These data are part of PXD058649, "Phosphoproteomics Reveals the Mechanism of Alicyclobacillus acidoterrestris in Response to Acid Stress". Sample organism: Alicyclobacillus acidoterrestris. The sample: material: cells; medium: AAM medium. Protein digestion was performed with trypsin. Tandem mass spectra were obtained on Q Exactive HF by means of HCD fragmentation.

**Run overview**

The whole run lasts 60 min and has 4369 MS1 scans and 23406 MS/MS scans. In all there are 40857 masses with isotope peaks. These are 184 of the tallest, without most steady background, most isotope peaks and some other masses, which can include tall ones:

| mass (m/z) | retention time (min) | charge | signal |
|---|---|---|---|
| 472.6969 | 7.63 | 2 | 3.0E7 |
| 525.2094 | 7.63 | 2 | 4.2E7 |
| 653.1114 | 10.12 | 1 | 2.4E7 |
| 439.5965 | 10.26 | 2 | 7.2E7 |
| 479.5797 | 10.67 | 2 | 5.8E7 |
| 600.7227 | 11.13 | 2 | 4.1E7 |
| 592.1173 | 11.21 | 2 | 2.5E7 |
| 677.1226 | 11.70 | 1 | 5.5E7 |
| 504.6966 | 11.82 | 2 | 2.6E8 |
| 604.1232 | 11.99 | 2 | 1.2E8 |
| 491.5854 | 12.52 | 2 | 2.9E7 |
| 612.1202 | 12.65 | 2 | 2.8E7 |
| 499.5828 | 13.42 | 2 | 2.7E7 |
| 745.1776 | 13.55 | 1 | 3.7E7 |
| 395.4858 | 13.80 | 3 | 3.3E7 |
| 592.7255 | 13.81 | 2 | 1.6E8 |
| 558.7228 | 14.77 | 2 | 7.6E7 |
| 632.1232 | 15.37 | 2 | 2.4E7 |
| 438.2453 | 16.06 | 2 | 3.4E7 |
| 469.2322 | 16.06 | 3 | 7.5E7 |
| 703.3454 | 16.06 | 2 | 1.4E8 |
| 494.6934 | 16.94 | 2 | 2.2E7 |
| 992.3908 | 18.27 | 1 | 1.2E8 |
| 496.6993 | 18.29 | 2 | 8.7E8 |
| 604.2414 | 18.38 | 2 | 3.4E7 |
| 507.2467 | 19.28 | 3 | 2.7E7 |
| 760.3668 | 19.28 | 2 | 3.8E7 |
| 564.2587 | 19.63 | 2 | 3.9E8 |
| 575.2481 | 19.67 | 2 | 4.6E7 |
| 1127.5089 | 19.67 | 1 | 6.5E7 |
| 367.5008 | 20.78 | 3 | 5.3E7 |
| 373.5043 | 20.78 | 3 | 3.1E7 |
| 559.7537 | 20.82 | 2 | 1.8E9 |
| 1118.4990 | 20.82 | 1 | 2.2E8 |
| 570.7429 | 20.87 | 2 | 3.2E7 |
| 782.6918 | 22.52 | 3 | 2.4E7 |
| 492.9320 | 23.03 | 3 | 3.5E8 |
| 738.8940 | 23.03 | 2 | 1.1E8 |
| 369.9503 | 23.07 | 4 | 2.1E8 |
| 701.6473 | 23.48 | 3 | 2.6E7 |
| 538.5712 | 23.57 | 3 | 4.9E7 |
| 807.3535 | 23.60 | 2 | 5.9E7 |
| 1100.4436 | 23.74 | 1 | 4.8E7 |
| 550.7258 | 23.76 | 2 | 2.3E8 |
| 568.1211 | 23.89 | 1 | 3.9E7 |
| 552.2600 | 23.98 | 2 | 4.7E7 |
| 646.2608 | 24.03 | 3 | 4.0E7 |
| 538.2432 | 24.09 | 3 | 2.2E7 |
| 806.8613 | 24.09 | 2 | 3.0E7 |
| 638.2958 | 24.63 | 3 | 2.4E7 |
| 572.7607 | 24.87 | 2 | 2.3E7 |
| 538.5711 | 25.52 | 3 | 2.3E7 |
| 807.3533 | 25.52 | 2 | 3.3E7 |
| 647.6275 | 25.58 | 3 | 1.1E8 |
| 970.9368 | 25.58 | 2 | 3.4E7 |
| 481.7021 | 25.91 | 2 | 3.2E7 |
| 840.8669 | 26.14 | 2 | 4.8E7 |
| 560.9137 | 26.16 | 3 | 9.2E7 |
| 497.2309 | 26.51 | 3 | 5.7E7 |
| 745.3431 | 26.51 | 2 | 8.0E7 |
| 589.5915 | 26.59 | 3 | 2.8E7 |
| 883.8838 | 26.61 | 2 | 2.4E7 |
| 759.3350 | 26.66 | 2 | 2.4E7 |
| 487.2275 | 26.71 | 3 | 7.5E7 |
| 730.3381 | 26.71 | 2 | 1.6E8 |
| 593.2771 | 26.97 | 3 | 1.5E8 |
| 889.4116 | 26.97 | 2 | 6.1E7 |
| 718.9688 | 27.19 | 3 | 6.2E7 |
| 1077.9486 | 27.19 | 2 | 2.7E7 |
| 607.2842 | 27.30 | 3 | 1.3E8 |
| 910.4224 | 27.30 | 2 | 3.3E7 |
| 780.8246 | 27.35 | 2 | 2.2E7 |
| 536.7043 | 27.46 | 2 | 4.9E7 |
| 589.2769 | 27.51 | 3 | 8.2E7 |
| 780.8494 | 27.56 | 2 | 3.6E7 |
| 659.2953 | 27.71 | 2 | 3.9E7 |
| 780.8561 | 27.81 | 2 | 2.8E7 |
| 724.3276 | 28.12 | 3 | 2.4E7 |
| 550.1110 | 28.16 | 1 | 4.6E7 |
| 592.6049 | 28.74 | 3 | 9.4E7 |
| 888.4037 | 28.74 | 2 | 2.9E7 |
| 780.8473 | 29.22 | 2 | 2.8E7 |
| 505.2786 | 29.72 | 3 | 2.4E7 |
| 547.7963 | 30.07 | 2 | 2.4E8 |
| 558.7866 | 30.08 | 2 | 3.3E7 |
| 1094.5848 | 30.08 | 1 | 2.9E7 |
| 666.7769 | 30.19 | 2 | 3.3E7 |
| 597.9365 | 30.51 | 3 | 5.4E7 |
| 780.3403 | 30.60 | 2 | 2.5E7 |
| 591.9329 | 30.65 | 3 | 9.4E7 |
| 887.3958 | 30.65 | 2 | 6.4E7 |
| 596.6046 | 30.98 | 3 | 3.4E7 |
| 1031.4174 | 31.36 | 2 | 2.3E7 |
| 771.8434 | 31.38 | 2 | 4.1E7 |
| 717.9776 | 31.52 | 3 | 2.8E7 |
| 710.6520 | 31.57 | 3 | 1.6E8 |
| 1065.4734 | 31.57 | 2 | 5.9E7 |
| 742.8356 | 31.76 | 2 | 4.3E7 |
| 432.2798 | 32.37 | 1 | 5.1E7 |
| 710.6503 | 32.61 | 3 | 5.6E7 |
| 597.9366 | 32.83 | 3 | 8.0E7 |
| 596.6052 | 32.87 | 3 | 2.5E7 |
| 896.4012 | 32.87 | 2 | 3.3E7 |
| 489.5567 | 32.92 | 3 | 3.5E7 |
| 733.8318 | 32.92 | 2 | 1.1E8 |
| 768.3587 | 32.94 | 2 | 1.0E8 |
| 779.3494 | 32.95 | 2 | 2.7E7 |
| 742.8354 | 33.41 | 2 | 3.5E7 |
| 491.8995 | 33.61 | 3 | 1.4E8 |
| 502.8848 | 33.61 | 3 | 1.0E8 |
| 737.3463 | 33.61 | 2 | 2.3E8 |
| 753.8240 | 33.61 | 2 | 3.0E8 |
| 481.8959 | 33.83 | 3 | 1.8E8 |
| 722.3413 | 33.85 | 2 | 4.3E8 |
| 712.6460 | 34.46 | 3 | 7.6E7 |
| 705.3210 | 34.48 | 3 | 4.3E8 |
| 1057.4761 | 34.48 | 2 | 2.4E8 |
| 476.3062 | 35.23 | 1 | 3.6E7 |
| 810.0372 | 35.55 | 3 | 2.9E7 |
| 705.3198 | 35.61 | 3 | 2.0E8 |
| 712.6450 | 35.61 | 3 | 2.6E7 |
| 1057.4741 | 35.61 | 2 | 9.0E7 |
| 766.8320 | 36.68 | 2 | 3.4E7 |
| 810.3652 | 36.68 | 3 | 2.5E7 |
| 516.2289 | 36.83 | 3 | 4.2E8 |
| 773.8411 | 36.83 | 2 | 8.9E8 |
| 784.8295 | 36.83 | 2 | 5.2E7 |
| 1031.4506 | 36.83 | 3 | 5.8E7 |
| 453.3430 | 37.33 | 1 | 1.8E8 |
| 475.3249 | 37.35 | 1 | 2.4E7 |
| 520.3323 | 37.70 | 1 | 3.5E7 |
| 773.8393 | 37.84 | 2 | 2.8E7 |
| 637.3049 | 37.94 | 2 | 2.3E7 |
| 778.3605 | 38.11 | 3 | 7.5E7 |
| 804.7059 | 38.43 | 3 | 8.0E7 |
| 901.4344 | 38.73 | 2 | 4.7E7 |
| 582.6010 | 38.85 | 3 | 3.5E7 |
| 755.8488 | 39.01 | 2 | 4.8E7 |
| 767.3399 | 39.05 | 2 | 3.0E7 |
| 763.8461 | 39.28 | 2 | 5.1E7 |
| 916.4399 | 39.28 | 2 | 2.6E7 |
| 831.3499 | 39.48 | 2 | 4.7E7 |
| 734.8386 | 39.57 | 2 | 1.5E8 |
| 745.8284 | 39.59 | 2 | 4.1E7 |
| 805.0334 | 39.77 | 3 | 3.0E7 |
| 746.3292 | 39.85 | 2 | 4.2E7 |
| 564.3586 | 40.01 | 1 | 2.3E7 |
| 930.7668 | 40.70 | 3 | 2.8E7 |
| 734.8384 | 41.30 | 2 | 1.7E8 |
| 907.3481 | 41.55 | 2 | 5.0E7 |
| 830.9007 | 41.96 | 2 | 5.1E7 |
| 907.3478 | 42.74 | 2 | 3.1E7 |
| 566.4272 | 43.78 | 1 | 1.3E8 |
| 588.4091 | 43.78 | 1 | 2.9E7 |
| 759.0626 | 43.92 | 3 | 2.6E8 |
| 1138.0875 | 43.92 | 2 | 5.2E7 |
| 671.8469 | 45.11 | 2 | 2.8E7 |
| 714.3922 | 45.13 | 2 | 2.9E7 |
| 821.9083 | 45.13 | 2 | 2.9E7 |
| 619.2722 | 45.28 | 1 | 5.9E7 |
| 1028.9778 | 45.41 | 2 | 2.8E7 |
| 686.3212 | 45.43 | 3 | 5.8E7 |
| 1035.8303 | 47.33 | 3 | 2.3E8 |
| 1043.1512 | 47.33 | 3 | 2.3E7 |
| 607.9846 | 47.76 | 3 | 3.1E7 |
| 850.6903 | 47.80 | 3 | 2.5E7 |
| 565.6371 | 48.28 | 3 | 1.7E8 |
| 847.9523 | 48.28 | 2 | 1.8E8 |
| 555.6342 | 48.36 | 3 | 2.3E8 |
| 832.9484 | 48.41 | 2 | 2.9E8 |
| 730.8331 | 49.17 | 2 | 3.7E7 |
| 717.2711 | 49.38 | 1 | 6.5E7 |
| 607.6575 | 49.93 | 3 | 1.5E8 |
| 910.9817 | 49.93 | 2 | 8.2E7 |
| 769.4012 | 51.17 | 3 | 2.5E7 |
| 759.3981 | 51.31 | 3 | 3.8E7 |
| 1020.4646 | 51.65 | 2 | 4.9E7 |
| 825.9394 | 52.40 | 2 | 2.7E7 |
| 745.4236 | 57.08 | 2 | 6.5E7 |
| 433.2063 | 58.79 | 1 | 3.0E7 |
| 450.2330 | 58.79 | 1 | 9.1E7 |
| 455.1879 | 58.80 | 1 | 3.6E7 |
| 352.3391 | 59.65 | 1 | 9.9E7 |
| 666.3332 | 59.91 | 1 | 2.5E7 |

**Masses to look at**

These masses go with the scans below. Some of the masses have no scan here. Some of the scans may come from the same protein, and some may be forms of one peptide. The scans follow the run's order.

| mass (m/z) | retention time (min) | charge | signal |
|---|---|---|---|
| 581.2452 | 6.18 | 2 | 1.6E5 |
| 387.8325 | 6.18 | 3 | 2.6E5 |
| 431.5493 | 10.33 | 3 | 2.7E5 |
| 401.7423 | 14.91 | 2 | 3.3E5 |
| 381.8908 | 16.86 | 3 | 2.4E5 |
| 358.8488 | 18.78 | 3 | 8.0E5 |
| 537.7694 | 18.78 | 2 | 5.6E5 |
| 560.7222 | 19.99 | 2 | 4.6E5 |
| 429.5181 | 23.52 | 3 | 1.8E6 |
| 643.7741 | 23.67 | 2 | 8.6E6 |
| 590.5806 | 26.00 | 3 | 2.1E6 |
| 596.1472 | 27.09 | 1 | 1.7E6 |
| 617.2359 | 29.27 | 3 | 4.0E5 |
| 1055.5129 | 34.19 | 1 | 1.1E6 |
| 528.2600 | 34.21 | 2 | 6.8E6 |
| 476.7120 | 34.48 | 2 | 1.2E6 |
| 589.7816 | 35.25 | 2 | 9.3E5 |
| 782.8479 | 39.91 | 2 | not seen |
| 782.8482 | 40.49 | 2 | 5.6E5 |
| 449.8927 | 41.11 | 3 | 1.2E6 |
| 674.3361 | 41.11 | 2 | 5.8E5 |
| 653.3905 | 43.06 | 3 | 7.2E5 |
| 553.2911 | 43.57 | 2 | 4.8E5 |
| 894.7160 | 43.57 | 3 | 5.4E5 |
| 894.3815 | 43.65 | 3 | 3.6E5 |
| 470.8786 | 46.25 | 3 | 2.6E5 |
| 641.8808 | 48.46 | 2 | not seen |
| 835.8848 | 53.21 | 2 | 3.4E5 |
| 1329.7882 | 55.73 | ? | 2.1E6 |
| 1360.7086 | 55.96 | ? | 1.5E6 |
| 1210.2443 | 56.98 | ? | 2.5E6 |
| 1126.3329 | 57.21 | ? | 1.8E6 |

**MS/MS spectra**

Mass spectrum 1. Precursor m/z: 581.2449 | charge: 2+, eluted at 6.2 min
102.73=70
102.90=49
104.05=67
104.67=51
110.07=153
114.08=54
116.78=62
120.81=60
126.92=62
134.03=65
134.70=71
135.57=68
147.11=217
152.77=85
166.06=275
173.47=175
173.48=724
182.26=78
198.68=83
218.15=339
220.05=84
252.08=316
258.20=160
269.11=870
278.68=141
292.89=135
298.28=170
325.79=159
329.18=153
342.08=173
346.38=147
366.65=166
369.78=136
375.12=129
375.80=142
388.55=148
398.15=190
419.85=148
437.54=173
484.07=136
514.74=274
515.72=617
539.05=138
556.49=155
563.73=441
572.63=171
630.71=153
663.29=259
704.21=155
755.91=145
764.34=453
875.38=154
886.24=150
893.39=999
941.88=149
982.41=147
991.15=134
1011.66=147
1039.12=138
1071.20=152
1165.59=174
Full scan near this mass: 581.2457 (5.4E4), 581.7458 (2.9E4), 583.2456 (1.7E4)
Fragment assignments: 147.11 is y1+ +K, 218.15 is y2+ +A, 663.29 is y6+, 764.34 is y7+ +T, 893.39 is y8+ +E, 515.72 is y9++ +H, 269.11 is b2+ +MH, 398.15 is b3+ +E, 329.18 is y3-H2O+, 875.38 is y8-H2O+, 104.05 is immonium M, 110.07 is immonium H
Top hit: MHETSNDEAK
Chance of being right: 0.99

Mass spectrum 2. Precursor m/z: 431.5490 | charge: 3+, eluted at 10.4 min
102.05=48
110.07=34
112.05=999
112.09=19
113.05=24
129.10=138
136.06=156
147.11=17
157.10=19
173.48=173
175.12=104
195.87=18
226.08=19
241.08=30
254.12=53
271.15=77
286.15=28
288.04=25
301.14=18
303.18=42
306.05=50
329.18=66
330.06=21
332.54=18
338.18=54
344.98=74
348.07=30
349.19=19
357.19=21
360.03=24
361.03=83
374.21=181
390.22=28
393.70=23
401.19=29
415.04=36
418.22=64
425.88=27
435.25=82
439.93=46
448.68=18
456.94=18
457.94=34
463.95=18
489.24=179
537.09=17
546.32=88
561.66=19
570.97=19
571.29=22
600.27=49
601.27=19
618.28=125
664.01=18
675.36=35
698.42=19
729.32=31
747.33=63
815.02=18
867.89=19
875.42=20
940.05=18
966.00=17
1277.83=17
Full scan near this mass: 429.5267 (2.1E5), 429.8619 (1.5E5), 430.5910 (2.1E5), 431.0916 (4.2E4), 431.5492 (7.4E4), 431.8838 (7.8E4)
Fragment assignments: 175.12 is y1+ +R, 303.18 is y2+ +Q, 374.21 is y3+ +A, 489.24 is y4+ +D, 618.28 is y5+ +E, 747.33 is y6+ +E, 875.42 is y7+ +K, 271.15 is b2+ +NR, 418.22 is b3+ +F, 546.32 is b4+ +K, 675.36 is b5+ +E, 338.18 is b5++, 286.15 is y2-NH3+, 357.19 is y3-NH3+, 600.27 is y5-H2O+, 729.32 is y6-H2O+, 254.12 is b2-NH3+, 401.19 is b3-NH3+, 329.18 is b5-H2O++, 393.70 is b6-H2O++, 390.22 is a3+, 102.05 is immonium E, 112.09 is immonium R-NH3
Top hit: NRFKEEDAQR
Chance of being right: 0.99

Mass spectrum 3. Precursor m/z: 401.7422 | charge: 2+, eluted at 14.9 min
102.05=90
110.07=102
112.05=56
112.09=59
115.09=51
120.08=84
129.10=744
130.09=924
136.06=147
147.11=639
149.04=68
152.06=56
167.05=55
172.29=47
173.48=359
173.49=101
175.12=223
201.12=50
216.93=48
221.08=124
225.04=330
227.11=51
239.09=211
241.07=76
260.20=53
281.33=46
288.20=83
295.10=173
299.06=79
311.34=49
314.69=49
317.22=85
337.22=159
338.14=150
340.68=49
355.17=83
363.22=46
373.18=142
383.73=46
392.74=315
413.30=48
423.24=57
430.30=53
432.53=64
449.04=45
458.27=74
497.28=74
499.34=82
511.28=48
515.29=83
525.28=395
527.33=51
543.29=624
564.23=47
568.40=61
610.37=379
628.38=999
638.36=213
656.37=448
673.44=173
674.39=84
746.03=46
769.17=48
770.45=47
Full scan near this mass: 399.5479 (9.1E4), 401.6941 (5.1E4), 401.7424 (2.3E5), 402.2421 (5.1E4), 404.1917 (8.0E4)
Fragment assignments: 147.11 is y1+ +K, 260.20 is y2+ +L, 317.22 is y3+ +G, 430.30 is y4+ +L, 673.44 is y6+ +SR, 337.22 is y6++, 373.18 is b3+ +ESR, 543.29 is b5+ +LG, 656.37 is b6+ +L, 129.10 is y1-H2O+, 130.09 is y1-NH3+, 355.17 is b3-H2O+, 525.28 is b5-H2O+, 638.36 is b6-H2O+, 102.05 is a1+, 515.29 is a5+, 628.38 is a6+, 392.74 is precursor-H2O++, 112.09 is immonium R-NH3
Top hit: ESRLGLK
Chance of being right: 0.85

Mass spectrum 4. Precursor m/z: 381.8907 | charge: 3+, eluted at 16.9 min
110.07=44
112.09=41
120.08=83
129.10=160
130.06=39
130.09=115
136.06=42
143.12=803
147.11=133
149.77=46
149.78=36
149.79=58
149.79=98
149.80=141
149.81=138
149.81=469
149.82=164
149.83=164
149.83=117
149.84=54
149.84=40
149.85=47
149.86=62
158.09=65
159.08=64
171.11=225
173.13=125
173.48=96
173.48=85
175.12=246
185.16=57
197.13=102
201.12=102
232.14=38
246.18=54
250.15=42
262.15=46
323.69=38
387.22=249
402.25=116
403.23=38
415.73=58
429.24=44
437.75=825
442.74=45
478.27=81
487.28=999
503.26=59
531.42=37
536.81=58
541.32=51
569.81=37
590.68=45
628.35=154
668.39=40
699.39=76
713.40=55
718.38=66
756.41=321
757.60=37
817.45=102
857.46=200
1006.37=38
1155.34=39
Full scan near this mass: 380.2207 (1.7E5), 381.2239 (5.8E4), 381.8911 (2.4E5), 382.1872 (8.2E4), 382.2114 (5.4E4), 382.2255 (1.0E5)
Fragment assignments: 175.12 is y1+ +R, 232.14 is y2+ +G, 402.25 is y4+ +GI, 387.22 is y8++, 437.75 is y9++ +T, 487.28 is y10++ +V, 536.81 is y11++ +V, 171.11 is b2+ +AV, 158.09 is y1-NH3+, 541.32 is y5-NH3+, 628.35 is y6-NH3+, 699.39 is y7-NH3+, 756.41 is y8-NH3+, 857.46 is y9-NH3+, 478.27 is y10-H2O++, 143.12 is a2+, 159.08 is int. TG, 173.13 is int. VT-CO, 201.12 is int. VT, 112.09 is immonium R-NH3
Top hit: AVVTGASRGIGR
Chance of being right: 0.98

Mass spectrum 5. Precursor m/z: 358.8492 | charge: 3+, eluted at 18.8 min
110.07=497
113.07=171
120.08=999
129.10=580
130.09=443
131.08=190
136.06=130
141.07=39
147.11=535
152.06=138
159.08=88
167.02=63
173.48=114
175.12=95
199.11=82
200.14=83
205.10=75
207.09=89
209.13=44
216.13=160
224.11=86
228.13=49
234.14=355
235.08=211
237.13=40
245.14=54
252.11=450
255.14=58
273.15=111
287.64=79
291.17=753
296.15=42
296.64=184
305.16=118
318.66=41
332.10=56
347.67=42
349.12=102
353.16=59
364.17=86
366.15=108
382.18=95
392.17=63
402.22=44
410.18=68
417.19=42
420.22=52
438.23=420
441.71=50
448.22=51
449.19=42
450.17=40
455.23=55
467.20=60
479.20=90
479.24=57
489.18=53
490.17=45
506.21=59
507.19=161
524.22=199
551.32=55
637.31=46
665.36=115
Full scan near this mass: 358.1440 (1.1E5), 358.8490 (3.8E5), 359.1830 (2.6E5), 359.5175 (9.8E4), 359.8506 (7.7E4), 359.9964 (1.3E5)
Fragment assignments: 147.11 is y1+ +K, 234.14 is y2+ +S, 291.17 is y3+ +G, 438.23 is y4+ +F, 551.32 is y5+ +L, 665.36 is y6+ +N, 159.08 is b2+ +GT, 410.18 is b4+ +NH, 524.22 is b5+ +N, 637.31 is b6+ +L, 129.10 is y1-H2O+, 130.09 is y1-NH3+, 216.13 is y2-H2O+, 273.15 is y3-H2O+, 420.22 is y4-H2O+, 141.07 is b2-H2O+, 392.17 is b4-H2O+, 506.21 is b5-H2O+, 507.19 is b5-NH3+, 131.08 is a2+, 382.18 is a4+, 200.14 is int. NL-CO, 205.10 is int. FG, 224.11 is int. NH-CO, 228.13 is int. NL, 252.11 is int. NH, 353.16 is int. TNH, 366.15 is int. NHN, 467.20 is int. TNHN, 479.24 is int. NHNL, 110.07 is immonium H, 120.08 is immonium F
Top hit: GTNHNLFGSK
Chance of being right: 0.99

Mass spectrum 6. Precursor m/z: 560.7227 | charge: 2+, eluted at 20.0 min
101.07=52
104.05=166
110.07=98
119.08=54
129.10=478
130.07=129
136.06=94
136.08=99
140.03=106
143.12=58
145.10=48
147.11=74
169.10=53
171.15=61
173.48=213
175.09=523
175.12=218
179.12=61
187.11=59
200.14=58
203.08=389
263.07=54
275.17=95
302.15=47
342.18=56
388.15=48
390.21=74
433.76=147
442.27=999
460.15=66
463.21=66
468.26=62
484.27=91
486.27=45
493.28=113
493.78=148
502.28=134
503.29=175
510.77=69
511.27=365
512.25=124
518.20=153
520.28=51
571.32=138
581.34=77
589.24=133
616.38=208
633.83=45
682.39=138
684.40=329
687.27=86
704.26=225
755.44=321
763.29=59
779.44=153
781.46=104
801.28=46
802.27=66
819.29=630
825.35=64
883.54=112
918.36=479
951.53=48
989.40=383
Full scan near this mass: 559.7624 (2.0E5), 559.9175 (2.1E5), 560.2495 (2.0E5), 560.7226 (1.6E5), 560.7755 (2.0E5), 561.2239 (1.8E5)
Fragment assignments: 147.11 is y1+ +K, 275.17 is y3+ +GA, 518.20 is y4+ +Y[Phospho], 589.24 is y5+ +A, 704.26 is y6+ +D, 819.29 is y7+ +D, 918.36 is y8+ +V, 989.40 is y9+ +A, 203.08 is b2+ +MA, 302.15 is b3+ +V, 129.10 is y1-H2O+, 200.14 is y2-H2O+, 801.28 is y7-H2O+, 802.27 is y7-NH3+, 175.09 is a2+, 104.05 is immonium M, 136.08 is immonium Y
Top hit: MAVDDAY[Phospho]GAK
Chance of being right: 0.99

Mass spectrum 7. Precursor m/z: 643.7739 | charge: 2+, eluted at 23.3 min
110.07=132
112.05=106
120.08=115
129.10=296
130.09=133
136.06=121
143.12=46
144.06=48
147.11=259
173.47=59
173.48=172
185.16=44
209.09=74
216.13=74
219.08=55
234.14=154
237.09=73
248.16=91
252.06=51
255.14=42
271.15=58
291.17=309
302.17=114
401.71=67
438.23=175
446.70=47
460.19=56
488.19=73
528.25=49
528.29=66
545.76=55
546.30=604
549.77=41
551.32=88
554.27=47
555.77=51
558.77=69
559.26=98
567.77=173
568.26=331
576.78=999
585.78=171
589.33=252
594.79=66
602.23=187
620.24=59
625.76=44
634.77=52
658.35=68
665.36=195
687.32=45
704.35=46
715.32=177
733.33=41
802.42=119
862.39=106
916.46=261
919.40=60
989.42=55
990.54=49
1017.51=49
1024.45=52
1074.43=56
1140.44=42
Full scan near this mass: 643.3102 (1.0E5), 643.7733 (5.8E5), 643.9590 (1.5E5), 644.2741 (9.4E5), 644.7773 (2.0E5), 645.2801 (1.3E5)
Fragment assignments: 147.11 is y1+ +K, 234.14 is y2+ +S, 291.17 is y3+ +G, 438.23 is y4+ +F, 551.32 is y5+ +L, 665.36 is y6+ +N, 802.42 is y7+ +H, 401.71 is y7++, 916.46 is y8+ +N, 129.10 is y1-H2O+, 130.09 is y1-NH3+, 216.13 is y2-H2O+, 110.07 is immonium H, 120.08 is immonium F
Top hit: MGT[Phospho]NHNLFGSK via the M+1 peak
Chance of being right: 0.99

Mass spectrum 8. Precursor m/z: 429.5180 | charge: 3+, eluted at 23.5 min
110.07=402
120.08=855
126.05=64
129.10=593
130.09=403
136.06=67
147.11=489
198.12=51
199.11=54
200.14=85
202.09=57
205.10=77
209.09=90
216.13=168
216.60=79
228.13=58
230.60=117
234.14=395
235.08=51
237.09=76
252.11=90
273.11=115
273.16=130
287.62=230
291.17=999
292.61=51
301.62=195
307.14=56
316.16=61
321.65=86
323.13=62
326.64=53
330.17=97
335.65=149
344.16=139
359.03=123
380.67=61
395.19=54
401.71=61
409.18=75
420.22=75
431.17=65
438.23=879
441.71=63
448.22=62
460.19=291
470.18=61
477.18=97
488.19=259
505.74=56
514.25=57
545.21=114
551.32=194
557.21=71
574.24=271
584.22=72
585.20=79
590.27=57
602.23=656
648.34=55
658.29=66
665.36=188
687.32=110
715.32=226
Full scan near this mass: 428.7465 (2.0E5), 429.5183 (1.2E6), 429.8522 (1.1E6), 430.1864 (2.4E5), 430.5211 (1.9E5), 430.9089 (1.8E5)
Fragment assignments: 147.11 is y1+ +K, 234.14 is y2+ +S, 291.17 is y3+ +G, 438.23 is y4+ +F, 551.32 is y5+ +L, 665.36 is y6+ +N, 401.71 is y7++ +H, 129.10 is y1-H2O+, 130.09 is y1-NH3+, 216.13 is y2-H2O+, 273.16 is y3-H2O+, 420.22 is y4-H2O+, 648.34 is y6-NH3+, 200.14 is int. NL-CO, 205.10 is int. FG, 228.13 is int. NL, 252.11 is int. NH, 110.07 is immonium H, 120.08 is immonium F
Top hit: MGT[Phospho]NHNLFGSK via the M+1 peak
Chance of being right: 0.98

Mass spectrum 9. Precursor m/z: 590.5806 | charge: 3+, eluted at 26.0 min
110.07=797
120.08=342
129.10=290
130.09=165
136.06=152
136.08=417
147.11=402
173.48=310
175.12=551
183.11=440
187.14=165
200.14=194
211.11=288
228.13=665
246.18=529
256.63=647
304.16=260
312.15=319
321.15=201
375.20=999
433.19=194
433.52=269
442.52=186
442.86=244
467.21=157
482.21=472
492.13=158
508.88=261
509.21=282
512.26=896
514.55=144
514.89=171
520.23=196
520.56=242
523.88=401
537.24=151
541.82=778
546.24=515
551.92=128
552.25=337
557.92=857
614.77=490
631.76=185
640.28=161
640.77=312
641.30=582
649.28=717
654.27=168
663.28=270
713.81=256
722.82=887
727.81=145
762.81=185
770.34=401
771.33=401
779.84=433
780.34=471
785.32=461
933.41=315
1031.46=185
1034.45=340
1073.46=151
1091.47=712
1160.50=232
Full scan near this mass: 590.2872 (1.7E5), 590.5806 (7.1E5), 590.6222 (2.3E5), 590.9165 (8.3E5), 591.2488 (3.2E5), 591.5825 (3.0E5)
Fragment assignments: 175.12 is y1+ +R, 304.16 is y2+ +E, 512.26 is y4+ +HA, 256.63 is y4++, 641.30 is y5+ +E, 321.15 is y5++, 770.34 is y6+ +E, 933.41 is y7+ +Y, 467.21 is y7++, 1034.45 is y8+ +T, 1091.47 is y9+ +G, 546.24 is y9++, 614.77 is y10++ +H, 228.13 is b2+ +LN, 375.20 is b3+ +F, 312.15 is y5-H2O++, 509.21 is y8-NH3++, 1073.46 is y9-H2O+, 537.24 is y9-H2O++, 722.82 is y12-H3PO4++, 779.84 is y13-H3PO4++, 211.11 is b2-NH3+, 1031.46 is b9-H3PO4+, 1160.50 is b10-H3PO4+, 649.28 is b11-H3PO4++, 200.14 is a2+, 557.92 is precursor-H3PO4+++, 110.07 is immonium H, 120.08 is immonium F, 136.08 is immonium Y, 780.34 is y13-H3PO4++ isotope
Top hit: LNFS[Phospho]HGTYEEHAER
Chance of being right: 0.99

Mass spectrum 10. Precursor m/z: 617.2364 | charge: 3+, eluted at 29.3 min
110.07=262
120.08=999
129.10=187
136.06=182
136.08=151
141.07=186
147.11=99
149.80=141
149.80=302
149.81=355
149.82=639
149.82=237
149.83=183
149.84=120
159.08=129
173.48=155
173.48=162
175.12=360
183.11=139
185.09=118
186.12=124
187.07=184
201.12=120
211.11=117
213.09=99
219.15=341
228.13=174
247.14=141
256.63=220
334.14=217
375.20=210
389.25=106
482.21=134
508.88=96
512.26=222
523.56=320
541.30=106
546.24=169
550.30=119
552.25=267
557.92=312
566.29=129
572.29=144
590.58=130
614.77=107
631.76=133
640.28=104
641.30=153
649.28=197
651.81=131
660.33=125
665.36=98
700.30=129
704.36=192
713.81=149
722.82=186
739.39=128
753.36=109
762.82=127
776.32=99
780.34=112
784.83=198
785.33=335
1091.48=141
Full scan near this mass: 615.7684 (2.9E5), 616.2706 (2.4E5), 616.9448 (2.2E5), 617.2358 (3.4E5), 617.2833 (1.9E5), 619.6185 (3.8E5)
Against scan 9, the neutral mass is about 79.97 Da heavier. Shared peaks include scan 9's b2+, b3+, y1+, y4+, y4++ and y5+.
Fragment assignments: 175.12 is y1+ +R, 512.26 is y4+ +HAE, 256.63 is y4++, 641.30 is y5+ +E, 228.13 is b2+ +LN, 375.20 is b3+ +F, 211.11 is b2-NH3+, 110.07 is immonium H, 120.08 is immonium F, 136.08 is immonium Y
Top hit: LNFS[Phospho]HGTY[Phospho]EEHAER
Chance of being right: 0.50
Runners-up: LNFSHGT[Phospho]Y[Phospho]EEHAER (0.25); LNFS[Phospho]HGT[Phospho]YEEHAER (0.15)

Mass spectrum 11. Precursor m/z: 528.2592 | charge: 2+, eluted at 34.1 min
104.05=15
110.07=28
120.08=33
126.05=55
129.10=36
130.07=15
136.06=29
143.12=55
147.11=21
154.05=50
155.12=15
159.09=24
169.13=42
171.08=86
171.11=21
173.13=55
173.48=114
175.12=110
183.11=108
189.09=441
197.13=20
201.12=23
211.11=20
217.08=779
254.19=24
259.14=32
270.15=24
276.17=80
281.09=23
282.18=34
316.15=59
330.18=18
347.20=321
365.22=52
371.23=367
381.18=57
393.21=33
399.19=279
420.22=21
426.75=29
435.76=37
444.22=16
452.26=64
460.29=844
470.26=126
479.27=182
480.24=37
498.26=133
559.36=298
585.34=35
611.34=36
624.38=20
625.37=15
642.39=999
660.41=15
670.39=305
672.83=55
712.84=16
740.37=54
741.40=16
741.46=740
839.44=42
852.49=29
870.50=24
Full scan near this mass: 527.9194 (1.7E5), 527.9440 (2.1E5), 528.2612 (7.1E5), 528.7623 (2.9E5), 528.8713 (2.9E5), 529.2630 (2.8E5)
Fragment assignments: 175.12 is y1+ +R, 276.17 is y2+ +T, 347.20 is y3+ +A, 460.29 is y4+ +L, 559.36 is y5+ +V, 740.37 is y6+ +T[Phospho], 839.44 is y7+ +V, 420.22 is y7++, 217.08 is b2+ +SE, 316.15 is b3+ +V, 259.14 is y2-NH3+, 330.18 is y3-NH3+, 642.39 is y6-H3PO4+, 741.46 is y7-H3PO4+, 371.23 is y7-H3PO4++, 870.50 is y8-H3PO4+, 435.76 is y8-H3PO4++, 399.19 is b4-H3PO4+, 498.26 is b5-H3PO4+, 611.34 is b6-H3PO4+, 189.09 is a2+, 479.27 is precursor-H3PO4++, 281.09 is int. VT[Phospho]
Top hit: SEVT[Phospho]VLATR
Chance of being right: 0.99

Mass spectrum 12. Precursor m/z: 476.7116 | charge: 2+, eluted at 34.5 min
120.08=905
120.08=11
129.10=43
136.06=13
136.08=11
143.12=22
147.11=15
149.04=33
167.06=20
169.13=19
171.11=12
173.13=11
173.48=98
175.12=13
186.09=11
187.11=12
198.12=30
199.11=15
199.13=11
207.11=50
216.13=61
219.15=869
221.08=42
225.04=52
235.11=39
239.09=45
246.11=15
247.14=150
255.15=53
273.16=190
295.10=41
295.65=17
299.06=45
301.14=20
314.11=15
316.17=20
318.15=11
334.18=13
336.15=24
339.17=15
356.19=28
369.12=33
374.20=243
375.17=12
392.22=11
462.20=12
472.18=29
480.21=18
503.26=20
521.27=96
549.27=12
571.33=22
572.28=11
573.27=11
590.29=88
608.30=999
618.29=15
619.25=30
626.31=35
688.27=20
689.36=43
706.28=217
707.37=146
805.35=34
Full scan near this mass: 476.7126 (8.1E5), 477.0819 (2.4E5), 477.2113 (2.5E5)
Fragment assignments: 147.11 is y1+ +K, 314.11 is y2+ +S[Phospho], 472.18 is y4+ +TG, 619.25 is y5+ +F, 706.28 is y6+ +S, 805.35 is y7+ +V, 247.14 is b2+ +FV, 334.18 is b3+ +S, 129.10 is y1-H2O+, 216.13 is y2-H3PO4+, 273.16 is y3-H3PO4+, 374.20 is y4-H3PO4+, 521.27 is y5-H3PO4+, 608.30 is y6-H3PO4+, 688.27 is y6-H2O+, 707.37 is y7-H3PO4+, 316.17 is b3-H2O+, 219.15 is a2+, 187.11 is int. VS, 207.11 is int. SF-CO, 235.11 is int. SF, 318.15 is int. SFT-H2O, 336.15 is int. SFT, 120.08 is immonium F
Top hit: FVSFTGS[Phospho]K
Chance of being right: 0.99

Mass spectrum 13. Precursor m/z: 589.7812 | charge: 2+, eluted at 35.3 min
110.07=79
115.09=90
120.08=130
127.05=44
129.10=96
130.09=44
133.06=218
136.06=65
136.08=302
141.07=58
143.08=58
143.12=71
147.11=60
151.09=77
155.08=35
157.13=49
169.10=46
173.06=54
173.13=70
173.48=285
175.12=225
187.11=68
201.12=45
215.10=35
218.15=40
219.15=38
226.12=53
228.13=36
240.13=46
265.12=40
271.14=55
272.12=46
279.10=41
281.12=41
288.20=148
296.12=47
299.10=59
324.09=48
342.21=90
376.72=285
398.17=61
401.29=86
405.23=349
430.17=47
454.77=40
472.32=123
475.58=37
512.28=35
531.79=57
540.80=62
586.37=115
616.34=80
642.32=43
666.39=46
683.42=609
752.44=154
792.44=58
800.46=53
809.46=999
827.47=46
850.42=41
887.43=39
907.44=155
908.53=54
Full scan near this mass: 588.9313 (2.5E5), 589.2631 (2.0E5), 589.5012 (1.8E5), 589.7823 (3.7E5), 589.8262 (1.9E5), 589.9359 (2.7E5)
Fragment assignments: 175.12 is y1+ +R, 288.20 is y2+ +L, 401.29 is y3+ +I, 472.32 is y4+ +A, 586.37 is y5+ +N, 683.42 is y6+ +P, 342.21 is y6++, 850.42 is y7+ +S[Phospho], 907.44 is y8+ +G, 173.06 is b2+ +GD, 272.12 is b3+ +V, 666.39 is y6-NH3+, 752.44 is y7-H3PO4+, 376.72 is y7-H3PO4++, 809.46 is y8-H3PO4+, 405.23 is y8-H3PO4++, 908.53 is y9-H3PO4+, 454.77 is y9-H3PO4++, 512.28 is y10-H3PO4++, 398.17 is b5-H3PO4+, 540.80 is precursor-H3PO4++, 187.11 is int. DV-CO, 215.10 is int. DV, 324.09 is int. VGS[Phospho]
Top hit: GDVGS[Phospho]PNAILR
Chance of being right: 0.99

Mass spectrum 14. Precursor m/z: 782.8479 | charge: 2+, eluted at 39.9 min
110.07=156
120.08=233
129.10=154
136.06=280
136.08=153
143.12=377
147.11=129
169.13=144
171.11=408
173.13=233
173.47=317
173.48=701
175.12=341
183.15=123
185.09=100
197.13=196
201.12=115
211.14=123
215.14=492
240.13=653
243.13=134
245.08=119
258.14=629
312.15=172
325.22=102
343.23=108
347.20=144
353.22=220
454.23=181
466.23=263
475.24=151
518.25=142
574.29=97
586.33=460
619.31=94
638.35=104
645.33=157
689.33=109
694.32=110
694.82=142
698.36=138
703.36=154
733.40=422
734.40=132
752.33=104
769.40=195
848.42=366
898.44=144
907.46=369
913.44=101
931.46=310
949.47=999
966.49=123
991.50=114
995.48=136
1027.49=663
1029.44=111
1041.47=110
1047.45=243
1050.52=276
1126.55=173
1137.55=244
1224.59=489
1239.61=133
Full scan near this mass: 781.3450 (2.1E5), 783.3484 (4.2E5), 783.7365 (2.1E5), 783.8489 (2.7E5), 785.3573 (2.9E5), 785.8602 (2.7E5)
Fragment assignments: 175.12 is y1+ +R, 347.20 is y3+ +AT, 1047.45 is y9+, 243.13 is b2+ +EL, 586.33 is y6-H3PO4+, 733.40 is y7-H3PO4+, 848.42 is y8-H3PO4+, 949.47 is y9-H3PO4+, 1029.44 is y9-H2O+, 475.24 is y9-H3PO4++, 1050.52 is y10-H3PO4+, 1137.55 is y11-H3PO4+, 1224.59 is y12-H3PO4+, 312.15 is b3-H2O+, 215.14 is a2+, 120.08 is immonium F
Top hit: ELSSTTDFGS[Phospho]LATR
Chance of being right: 0.95

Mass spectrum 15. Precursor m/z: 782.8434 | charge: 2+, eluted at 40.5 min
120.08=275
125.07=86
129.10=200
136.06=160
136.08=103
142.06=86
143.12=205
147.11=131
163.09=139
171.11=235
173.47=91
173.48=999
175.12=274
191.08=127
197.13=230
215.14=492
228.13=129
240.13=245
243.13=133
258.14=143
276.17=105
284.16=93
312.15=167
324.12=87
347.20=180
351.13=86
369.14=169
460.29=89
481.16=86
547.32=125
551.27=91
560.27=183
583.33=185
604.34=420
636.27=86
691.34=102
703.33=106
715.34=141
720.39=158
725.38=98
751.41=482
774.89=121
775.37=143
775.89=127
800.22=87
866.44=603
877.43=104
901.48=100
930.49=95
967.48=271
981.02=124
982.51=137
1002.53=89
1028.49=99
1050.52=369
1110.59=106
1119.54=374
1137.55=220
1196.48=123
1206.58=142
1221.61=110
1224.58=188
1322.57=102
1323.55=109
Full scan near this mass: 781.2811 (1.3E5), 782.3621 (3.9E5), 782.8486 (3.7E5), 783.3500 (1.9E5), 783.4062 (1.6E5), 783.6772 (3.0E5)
The same precursor as scan 14. A modification may sit on another residue here, which would move the fragments between the two sites. The peaks in common include that scan's b2+, y1+ and y3+.
Fragment assignments: 175.12 is y1+ +R, 276.17 is y2+ +T, 347.20 is y3+ +A, 460.29 is y4+ +L, 547.32 is y5+ +S, 604.34 is y6+ +G, 751.41 is y7+ +F, 866.44 is y8+ +D, 967.48 is y9+ +T, 1322.57 is y12+ +SST[Phospho], 243.13 is b2+ +EL, 1050.52 is y10-H3PO4+, 1137.55 is y11-H3PO4+, 1224.58 is y12-H3PO4+, 312.15 is b3-H2O+, 215.14 is a2+, 240.13 is int. GSL-H2O, 258.14 is int. GSL, 120.08 is immonium F
Top hit: ELSST[Phospho]TDFGSLATR
Chance of being right: 0.75
Runners-up: ELSS[Phospho]TTDFGSLATR (0.10)

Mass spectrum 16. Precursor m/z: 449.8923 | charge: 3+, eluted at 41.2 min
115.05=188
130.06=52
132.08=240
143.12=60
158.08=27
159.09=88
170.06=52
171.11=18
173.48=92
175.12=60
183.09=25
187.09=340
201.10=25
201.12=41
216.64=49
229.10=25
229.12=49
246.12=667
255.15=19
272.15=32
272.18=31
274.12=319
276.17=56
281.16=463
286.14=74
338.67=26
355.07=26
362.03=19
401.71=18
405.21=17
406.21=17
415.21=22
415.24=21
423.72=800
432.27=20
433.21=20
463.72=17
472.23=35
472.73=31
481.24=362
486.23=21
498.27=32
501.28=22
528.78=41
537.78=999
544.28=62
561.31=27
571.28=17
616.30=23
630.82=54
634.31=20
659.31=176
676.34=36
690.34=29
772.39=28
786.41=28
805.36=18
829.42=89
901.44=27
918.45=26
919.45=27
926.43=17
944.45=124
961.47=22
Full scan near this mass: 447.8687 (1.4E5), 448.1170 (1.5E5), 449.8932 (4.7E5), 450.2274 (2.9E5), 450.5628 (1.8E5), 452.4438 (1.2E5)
Fragment assignments: 175.12 is y1+ +R, 276.17 is y2+ +T, 432.27 is y3+ +R, 216.64 is y3++, 561.31 is y4+ +E, 281.16 is y4++, 676.34 is y5+ +D, 338.67 is y5++, 423.72 is y7++ +GL, 961.47 is y8+ +D, 481.24 is y8++, 537.78 is y9++ +L, 630.82 is y10++ +W, 274.12 is b2+ +SW, 415.24 is y3-NH3+, 544.28 is y4-NH3+, 272.15 is y4-H2O++, 659.31 is y5-NH3+, 772.39 is y6-NH3+, 829.42 is y7-NH3+, 415.21 is y7-NH3++, 944.45 is y8-NH3+, 472.23 is y8-H2O++, 472.73 is y8-NH3++, 528.78 is y9-H2O++, 246.12 is a2+, 143.12 is int. GL-CO, 171.11 is int. GL, 201.12 is int. LD-CO, 229.12 is int. LD, 286.14 is int. LDG, 159.09 is immonium W
Top hit: SWLDGLDERTR
Chance of being right: 0.99

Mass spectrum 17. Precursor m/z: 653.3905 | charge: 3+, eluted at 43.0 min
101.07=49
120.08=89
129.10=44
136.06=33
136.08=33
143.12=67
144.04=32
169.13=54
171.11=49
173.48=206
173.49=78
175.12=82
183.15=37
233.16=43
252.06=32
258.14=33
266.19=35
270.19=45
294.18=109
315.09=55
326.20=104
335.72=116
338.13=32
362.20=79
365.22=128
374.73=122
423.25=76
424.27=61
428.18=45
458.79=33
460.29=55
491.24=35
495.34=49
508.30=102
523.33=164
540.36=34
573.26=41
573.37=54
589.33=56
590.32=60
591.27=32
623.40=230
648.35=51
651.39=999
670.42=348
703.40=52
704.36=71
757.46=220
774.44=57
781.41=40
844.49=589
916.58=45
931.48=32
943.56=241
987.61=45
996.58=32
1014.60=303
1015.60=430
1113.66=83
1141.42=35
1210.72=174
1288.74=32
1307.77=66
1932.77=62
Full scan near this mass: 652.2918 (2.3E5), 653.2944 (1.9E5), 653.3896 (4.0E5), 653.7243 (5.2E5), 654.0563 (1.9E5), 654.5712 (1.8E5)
Fragment assignments: 175.12 is y1+ +R, 460.29 is y4+ +SVV, 573.37 is y5+ +I, 670.42 is y6+ +P, 335.72 is y6++, 757.46 is y7+ +S, 844.49 is y8+ +S, 943.56 is y9+ +V, 1014.60 is y10+ +A, 1113.66 is y11+ +V, 1210.72 is y12+ +P, 1307.77 is y13+ +P, 270.19 is b2+ +RI, 424.27 is b4+ +PG, 523.33 is b5+ +V, 651.39 is b6+ +Q, 326.20 is b6++, 374.73 is b7++ +P, 423.25 is b8++ +P, 1015.60 is b10+ +VA, 508.30 is b10++, 1288.74 is b13+ +VSS, 996.58 is y10-H2O+, 495.34 is a5+, 623.40 is a6+, 987.61 is a10+, 143.12 is int. VA-CO, 171.11 is int. VA, 258.14 is int. AVS, 294.18 is int. PPV, 365.22 is int. PPVA, 101.07 is immonium Q
Top hit: RIPGVQPPVAVSSPISVVR
Chance of being right: 0.99

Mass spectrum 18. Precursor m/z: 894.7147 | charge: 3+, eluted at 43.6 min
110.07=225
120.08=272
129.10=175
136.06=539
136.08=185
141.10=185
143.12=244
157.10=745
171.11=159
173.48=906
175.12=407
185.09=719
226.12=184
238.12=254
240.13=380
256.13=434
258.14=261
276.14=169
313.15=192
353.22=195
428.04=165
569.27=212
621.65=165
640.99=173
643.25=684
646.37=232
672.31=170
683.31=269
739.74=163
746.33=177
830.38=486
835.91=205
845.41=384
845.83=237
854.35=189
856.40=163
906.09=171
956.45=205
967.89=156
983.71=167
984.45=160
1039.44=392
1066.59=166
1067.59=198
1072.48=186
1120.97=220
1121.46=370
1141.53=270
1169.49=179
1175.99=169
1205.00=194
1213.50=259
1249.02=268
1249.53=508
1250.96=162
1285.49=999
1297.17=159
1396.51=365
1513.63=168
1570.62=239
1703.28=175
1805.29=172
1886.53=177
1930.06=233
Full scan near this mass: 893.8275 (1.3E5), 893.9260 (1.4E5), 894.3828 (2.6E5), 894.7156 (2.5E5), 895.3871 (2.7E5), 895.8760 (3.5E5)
Fragment assignments: 175.12 is y1+ +R, 569.27 is y5+, 683.31 is y6+ +N, 830.38 is y7+ +F, 1285.49 is y10+ +PY[Phospho]D, 643.25 is y10++, 1570.62 is y13+ +GVE, 854.35 is y14++ +H, 1039.44 is y17++ +LQE, 1120.97 is y18++ +Y, 1213.50 is y20++ +GQ, 1249.02 is y21++ +A, 185.09 is b2+ +SP, 256.13 is b3+ +A, 313.15 is b4+ +G, 845.41 is b8+, 1396.51 is y11-H2O+, 845.83 is y14-NH3++, 1175.99 is y19-H2O++, 1205.00 is y20-NH3++, 238.12 is b3-H2O+, 956.45 is b9-H2O+, 157.10 is a2+, 226.12 is int. PAG, 110.07 is immonium H, 120.08 is immonium F, 136.08 is immonium Y, 1121.46 is y18++ isotope, 1249.53 is y21++ isotope
Top hit: SPAGQYLQEHGVEPY[Phospho]DFNSYGSR via the M+1 peak
Chance of being right: 0.99

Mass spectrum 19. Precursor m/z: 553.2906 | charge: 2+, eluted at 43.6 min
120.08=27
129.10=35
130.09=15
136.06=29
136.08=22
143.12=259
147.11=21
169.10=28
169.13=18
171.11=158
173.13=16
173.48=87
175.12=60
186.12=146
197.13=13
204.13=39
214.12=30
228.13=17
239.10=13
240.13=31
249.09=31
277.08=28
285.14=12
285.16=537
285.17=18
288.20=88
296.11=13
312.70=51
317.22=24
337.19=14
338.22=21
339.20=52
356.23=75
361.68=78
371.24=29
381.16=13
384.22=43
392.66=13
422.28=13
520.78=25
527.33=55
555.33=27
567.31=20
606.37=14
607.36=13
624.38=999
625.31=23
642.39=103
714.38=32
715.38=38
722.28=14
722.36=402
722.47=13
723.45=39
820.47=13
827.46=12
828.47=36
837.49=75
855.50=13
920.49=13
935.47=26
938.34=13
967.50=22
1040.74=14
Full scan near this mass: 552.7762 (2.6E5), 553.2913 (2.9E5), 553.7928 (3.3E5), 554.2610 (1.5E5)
Fragment assignments: 175.12 is y1+ +R, 288.20 is y2+ +L, 625.31 is y5+ +GVT[Phospho], 722.36 is y6+ +P, 361.68 is y6++, 935.47 is y8+ +NV, 171.11 is b2+ +GI, 285.16 is b3+ +N, 384.22 is b4+ +V, 371.24 is y3-H3PO4+, 527.33 is y5-H3PO4+, 624.38 is y6-H3PO4+, 312.70 is y6-H3PO4++, 723.45 is y7-H3PO4+, 837.49 is y8-H3PO4+, 143.12 is a2+, 356.23 is a4+, 169.13 is int. VP-CO, 186.12 is int. NV-CO, 197.13 is int. VP, 214.12 is int. NV, 228.13 is int. IN
Top hit: GINVPGVT[Phospho]LR
Chance of being right: 0.99

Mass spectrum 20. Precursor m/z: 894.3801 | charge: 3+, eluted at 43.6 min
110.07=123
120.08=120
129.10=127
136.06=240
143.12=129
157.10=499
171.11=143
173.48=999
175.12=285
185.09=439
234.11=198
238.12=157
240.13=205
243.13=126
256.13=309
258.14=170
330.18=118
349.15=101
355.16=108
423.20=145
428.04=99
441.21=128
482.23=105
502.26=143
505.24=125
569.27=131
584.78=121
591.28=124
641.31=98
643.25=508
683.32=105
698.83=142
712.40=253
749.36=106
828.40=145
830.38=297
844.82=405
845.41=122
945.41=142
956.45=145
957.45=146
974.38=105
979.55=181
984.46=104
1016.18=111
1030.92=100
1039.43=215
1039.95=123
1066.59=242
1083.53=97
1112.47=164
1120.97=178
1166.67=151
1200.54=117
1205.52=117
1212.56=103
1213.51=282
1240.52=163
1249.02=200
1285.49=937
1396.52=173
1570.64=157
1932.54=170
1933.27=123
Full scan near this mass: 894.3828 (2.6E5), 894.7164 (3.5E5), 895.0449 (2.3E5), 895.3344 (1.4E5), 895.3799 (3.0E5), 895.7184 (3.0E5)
Fragment assignments: 175.12 is y1+ +R, 482.23 is y4+ +YGS, 569.27 is y5+ +S, 830.38 is y7+ +FN, 945.41 is y8+ +D, 1285.49 is y10+ +PY[Phospho], 643.25 is y10++, 1570.64 is y13+ +GVE, 1039.43 is y17++, 1120.97 is y18++ +Y, 1213.51 is y20++ +GQ, 1249.02 is y21++ +A, 185.09 is b2+ +SP, 256.13 is b3+ +A, 441.21 is b5+ +GQ, 845.41 is b8+ +YLQ, 584.78 is b11++ +EHG, 698.83 is b13++ +VE, 1396.52 is y11-H2O+, 974.38 is y16-NH3++, 1030.92 is y17-NH3++, 1240.52 is y21-NH3++, 238.12 is b3-H2O+, 423.20 is b5-H2O+, 956.45 is b9-H2O+, 157.10 is a2+, 349.15 is int. GQY, 110.07 is immonium H, 120.08 is immonium F, 957.45 is b9-H2O+ isotope
Top hit: SPAGQYLQEHGVEPY[Phospho]DFNSYGSR
Chance of being right: 0.99

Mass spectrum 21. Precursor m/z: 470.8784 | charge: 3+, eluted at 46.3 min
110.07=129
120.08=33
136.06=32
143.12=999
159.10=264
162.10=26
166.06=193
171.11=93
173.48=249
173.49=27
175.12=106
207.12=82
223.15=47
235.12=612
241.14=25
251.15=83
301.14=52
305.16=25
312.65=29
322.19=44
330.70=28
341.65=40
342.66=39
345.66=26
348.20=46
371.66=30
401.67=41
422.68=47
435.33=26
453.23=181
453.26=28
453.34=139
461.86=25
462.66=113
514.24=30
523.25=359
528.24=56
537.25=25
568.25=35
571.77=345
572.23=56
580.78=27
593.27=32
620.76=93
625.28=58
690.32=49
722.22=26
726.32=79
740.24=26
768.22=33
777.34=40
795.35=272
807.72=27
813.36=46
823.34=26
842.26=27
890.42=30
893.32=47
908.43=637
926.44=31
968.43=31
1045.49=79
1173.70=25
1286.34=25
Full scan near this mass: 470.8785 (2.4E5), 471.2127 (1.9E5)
Fragment assignments: 175.12 is y1+ +R, 322.19 is y2+ +F, 453.23 is y3+ +M, 568.25 is y4+ +D, 625.28 is y5+ +G, 726.32 is y6+ +T, 893.32 is y7+ +S[Phospho], 572.23 is y9++ +HI, 620.76 is y10++ +P, 171.11 is b2+ +GI, 305.16 is y2-NH3+, 795.35 is y7-H3PO4+, 908.43 is y8-H3PO4+, 1045.49 is y9-H3PO4+, 523.25 is y9-H3PO4++, 571.77 is y10-H3PO4++, 143.12 is a2+, 207.12 is int. PH-CO, 223.15 is int. HI-CO, 235.12 is int. PH, 251.15 is int. HI, 348.20 is int. IPH, 110.07 is immonium H, 120.08 is immonium F
Top hit: GIPHIS[Phospho]TGDMFR
Chance of being right: 0.95

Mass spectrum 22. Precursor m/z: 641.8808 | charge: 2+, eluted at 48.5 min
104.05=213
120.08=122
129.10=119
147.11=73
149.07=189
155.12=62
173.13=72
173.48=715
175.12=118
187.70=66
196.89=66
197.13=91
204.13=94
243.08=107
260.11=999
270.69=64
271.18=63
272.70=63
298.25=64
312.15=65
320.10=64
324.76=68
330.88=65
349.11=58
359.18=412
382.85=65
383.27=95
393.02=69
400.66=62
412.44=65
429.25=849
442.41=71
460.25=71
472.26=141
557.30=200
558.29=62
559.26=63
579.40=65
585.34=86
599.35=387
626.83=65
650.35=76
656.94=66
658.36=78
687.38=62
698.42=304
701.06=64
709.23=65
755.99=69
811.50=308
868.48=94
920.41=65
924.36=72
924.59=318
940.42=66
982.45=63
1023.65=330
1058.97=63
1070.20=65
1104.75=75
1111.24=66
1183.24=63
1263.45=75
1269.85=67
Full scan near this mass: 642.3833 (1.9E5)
Fragment assignments: 147.11 is y1+ +K, 204.13 is y2+ +G, 429.25 is y5+ +PGA, 599.35 is y7+ +GL, 698.42 is y8+ +V, 811.50 is y9+ +L, 924.59 is y10+ +I, 1023.65 is y11+ +V, 260.11 is b2+ +MQ, 359.18 is b3+ +V, 472.26 is b4+ +I, 585.34 is b5+ +L, 129.10 is y1-H2O+, 243.08 is b2-NH3+, 383.27 is int. ILVG, 104.05 is immonium M
Top hit: MQVILVGLPGAGK
Chance of being right: 0.99

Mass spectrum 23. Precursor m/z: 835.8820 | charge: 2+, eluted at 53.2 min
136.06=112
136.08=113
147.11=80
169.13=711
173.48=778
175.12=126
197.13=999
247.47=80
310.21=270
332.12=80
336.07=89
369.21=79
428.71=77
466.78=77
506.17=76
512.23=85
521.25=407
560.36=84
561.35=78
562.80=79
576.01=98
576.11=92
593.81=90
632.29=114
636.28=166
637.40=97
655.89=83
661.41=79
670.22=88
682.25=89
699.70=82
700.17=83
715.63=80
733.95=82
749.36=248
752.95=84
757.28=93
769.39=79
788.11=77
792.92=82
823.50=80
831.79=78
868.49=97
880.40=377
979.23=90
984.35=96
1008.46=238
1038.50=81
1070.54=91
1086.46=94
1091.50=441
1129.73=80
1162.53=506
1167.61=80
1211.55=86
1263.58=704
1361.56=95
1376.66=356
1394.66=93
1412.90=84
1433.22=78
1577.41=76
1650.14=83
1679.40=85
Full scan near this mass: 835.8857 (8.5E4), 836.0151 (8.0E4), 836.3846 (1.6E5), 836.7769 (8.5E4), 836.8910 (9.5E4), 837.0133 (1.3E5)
Fragment assignments: 175.12 is y1+ +R, 521.25 is y4+ +SMQ, 636.28 is y5+ +D, 749.36 is y6+ +L, 880.40 is y7+ +M, 1008.46 is y8+ +Q, 1361.56 is y11+ +TAT[Phospho], 197.13 is b2+ +PV, 310.21 is b3+ +I, 1091.50 is y9-H3PO4+, 1162.53 is y10-H3PO4+, 1263.58 is y11-H3PO4+, 632.29 is y11-H3PO4++, 1376.66 is y12-H3PO4+, 169.13 is a2+
Top hit: PVITAT[Phospho]QMLDSMQR
Chance of being right: 0.99

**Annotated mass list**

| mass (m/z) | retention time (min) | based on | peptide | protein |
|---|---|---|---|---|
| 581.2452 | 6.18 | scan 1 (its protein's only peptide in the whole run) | MHETSNDEAK | XRE family transcriptional regulator (T0CJR0) (rests on one peptide) |
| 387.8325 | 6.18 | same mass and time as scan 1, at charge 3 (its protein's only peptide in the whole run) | MHETSNDEAK | XRE family transcriptional regulator (T0CJR0) (rests on one peptide) |
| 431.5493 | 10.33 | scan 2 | NRFKEEDAQR | adk |
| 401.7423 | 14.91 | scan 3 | ESRLGLK | Isocitrate/isopropylmalate family dehydrogenase (T0BQK4) |
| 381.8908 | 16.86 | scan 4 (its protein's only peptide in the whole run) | AVVTGASRGIGR | Glucose 1-dehydrogenase (T0DF58) (rests on one peptide) |
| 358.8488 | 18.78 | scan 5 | GTNHNLFGSK | acnA |
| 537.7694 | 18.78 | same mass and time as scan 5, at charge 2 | GTNHNLFGSK | acnA |
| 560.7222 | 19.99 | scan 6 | MAVDDAY[Phospho]GAK | Isocitrate/isopropylmalate family dehydrogenase (T0BQK4) |
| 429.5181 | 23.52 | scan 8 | MGT[Phospho]NHNLFGSK via the M+1 peak | acnA |
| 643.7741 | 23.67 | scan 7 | MGT[Phospho]NHNLFGSK via the M+1 peak | acnA |
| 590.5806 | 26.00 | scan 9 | LNFS[Phospho]HGTYEEHAER | pyk |
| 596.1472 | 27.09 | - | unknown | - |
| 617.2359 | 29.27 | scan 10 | LNFS[Phospho]HGTY[Phospho]EEHAER (site uncertain) | pyk |
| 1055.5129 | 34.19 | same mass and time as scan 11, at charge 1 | SEVT[Phospho]VLATR | acnA |
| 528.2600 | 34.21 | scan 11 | SEVT[Phospho]VLATR | acnA |
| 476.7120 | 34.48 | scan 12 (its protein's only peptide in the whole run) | FVSFTGS[Phospho]K | pruA (rests on one peptide) |
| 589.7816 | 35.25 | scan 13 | GDVGS[Phospho]PNAILR | Isocitrate/isopropylmalate family dehydrogenase (T0BQK4) |
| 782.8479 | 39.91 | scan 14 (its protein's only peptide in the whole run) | ELSSTTDFGS[Phospho]LATR | DUF47 family protein (T0DTT7) (rests on one peptide) |
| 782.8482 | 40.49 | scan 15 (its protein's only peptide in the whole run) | ELSST[Phospho]TDFGSLATR (site uncertain) | DUF47 family protein (T0DTT7) (rests on one peptide) |
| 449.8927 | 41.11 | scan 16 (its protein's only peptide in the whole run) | SWLDGLDERTR | DUF86 domain-containing protein (T0C6V5) (rests on one peptide) |
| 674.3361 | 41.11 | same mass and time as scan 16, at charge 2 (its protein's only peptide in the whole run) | SWLDGLDERTR | DUF86 domain-containing protein (T0C6V5) (rests on one peptide) |
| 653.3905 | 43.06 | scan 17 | RIPGVQPPVAVSSPISVVR | Isocitrate/isopropylmalate family dehydrogenase (T0BQK4) |
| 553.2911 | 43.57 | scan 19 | GINVPGVT[Phospho]LR | pyk |
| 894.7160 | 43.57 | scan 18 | SPAGQYLQEHGVEPY[Phospho]DFNSYGSR via the M+1 peak | acnA |
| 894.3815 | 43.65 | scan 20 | SPAGQYLQEHGVEPY[Phospho]DFNSYGSR | acnA |
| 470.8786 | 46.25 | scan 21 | GIPHIS[Phospho]TGDMFR | adk |
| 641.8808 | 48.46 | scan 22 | MQVILVGLPGAGK | adk |
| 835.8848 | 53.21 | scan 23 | PVITAT[Phospho]QMLDSMQR | pyk |
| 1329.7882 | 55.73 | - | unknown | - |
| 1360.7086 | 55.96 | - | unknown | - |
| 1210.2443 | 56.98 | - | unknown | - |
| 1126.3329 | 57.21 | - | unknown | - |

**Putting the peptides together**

- Scans 2, 21 and 22: 3 peptides of Adenylate kinase (adk, T0D2X0). These scans cover residues 1-13, 25-36 and 70-79 of its 216 residues.
- Scans 3, 6, 13 and 17: 4 peptides of Isocitrate/isopropylmalate family dehydrogenase (K1I37_04650, T0BQK4). These scans cover residues 64-70, 80-90 and 104-132 of its 351 residues.
- Scans 5, 7, 8, 11, 18 and 20: 4 peptides of Aconitate hydratase (acnA, T0CW23). These scans cover residues 1-11, 698-720 and 857-865 of its 908 residues.
- Scans 9, 10, 19 and 23: 3 peptides of Pyruvate kinase (pyk, T0BTR7). These scans cover residues 33-46, 156-165 and 271-284 of its 585 residues.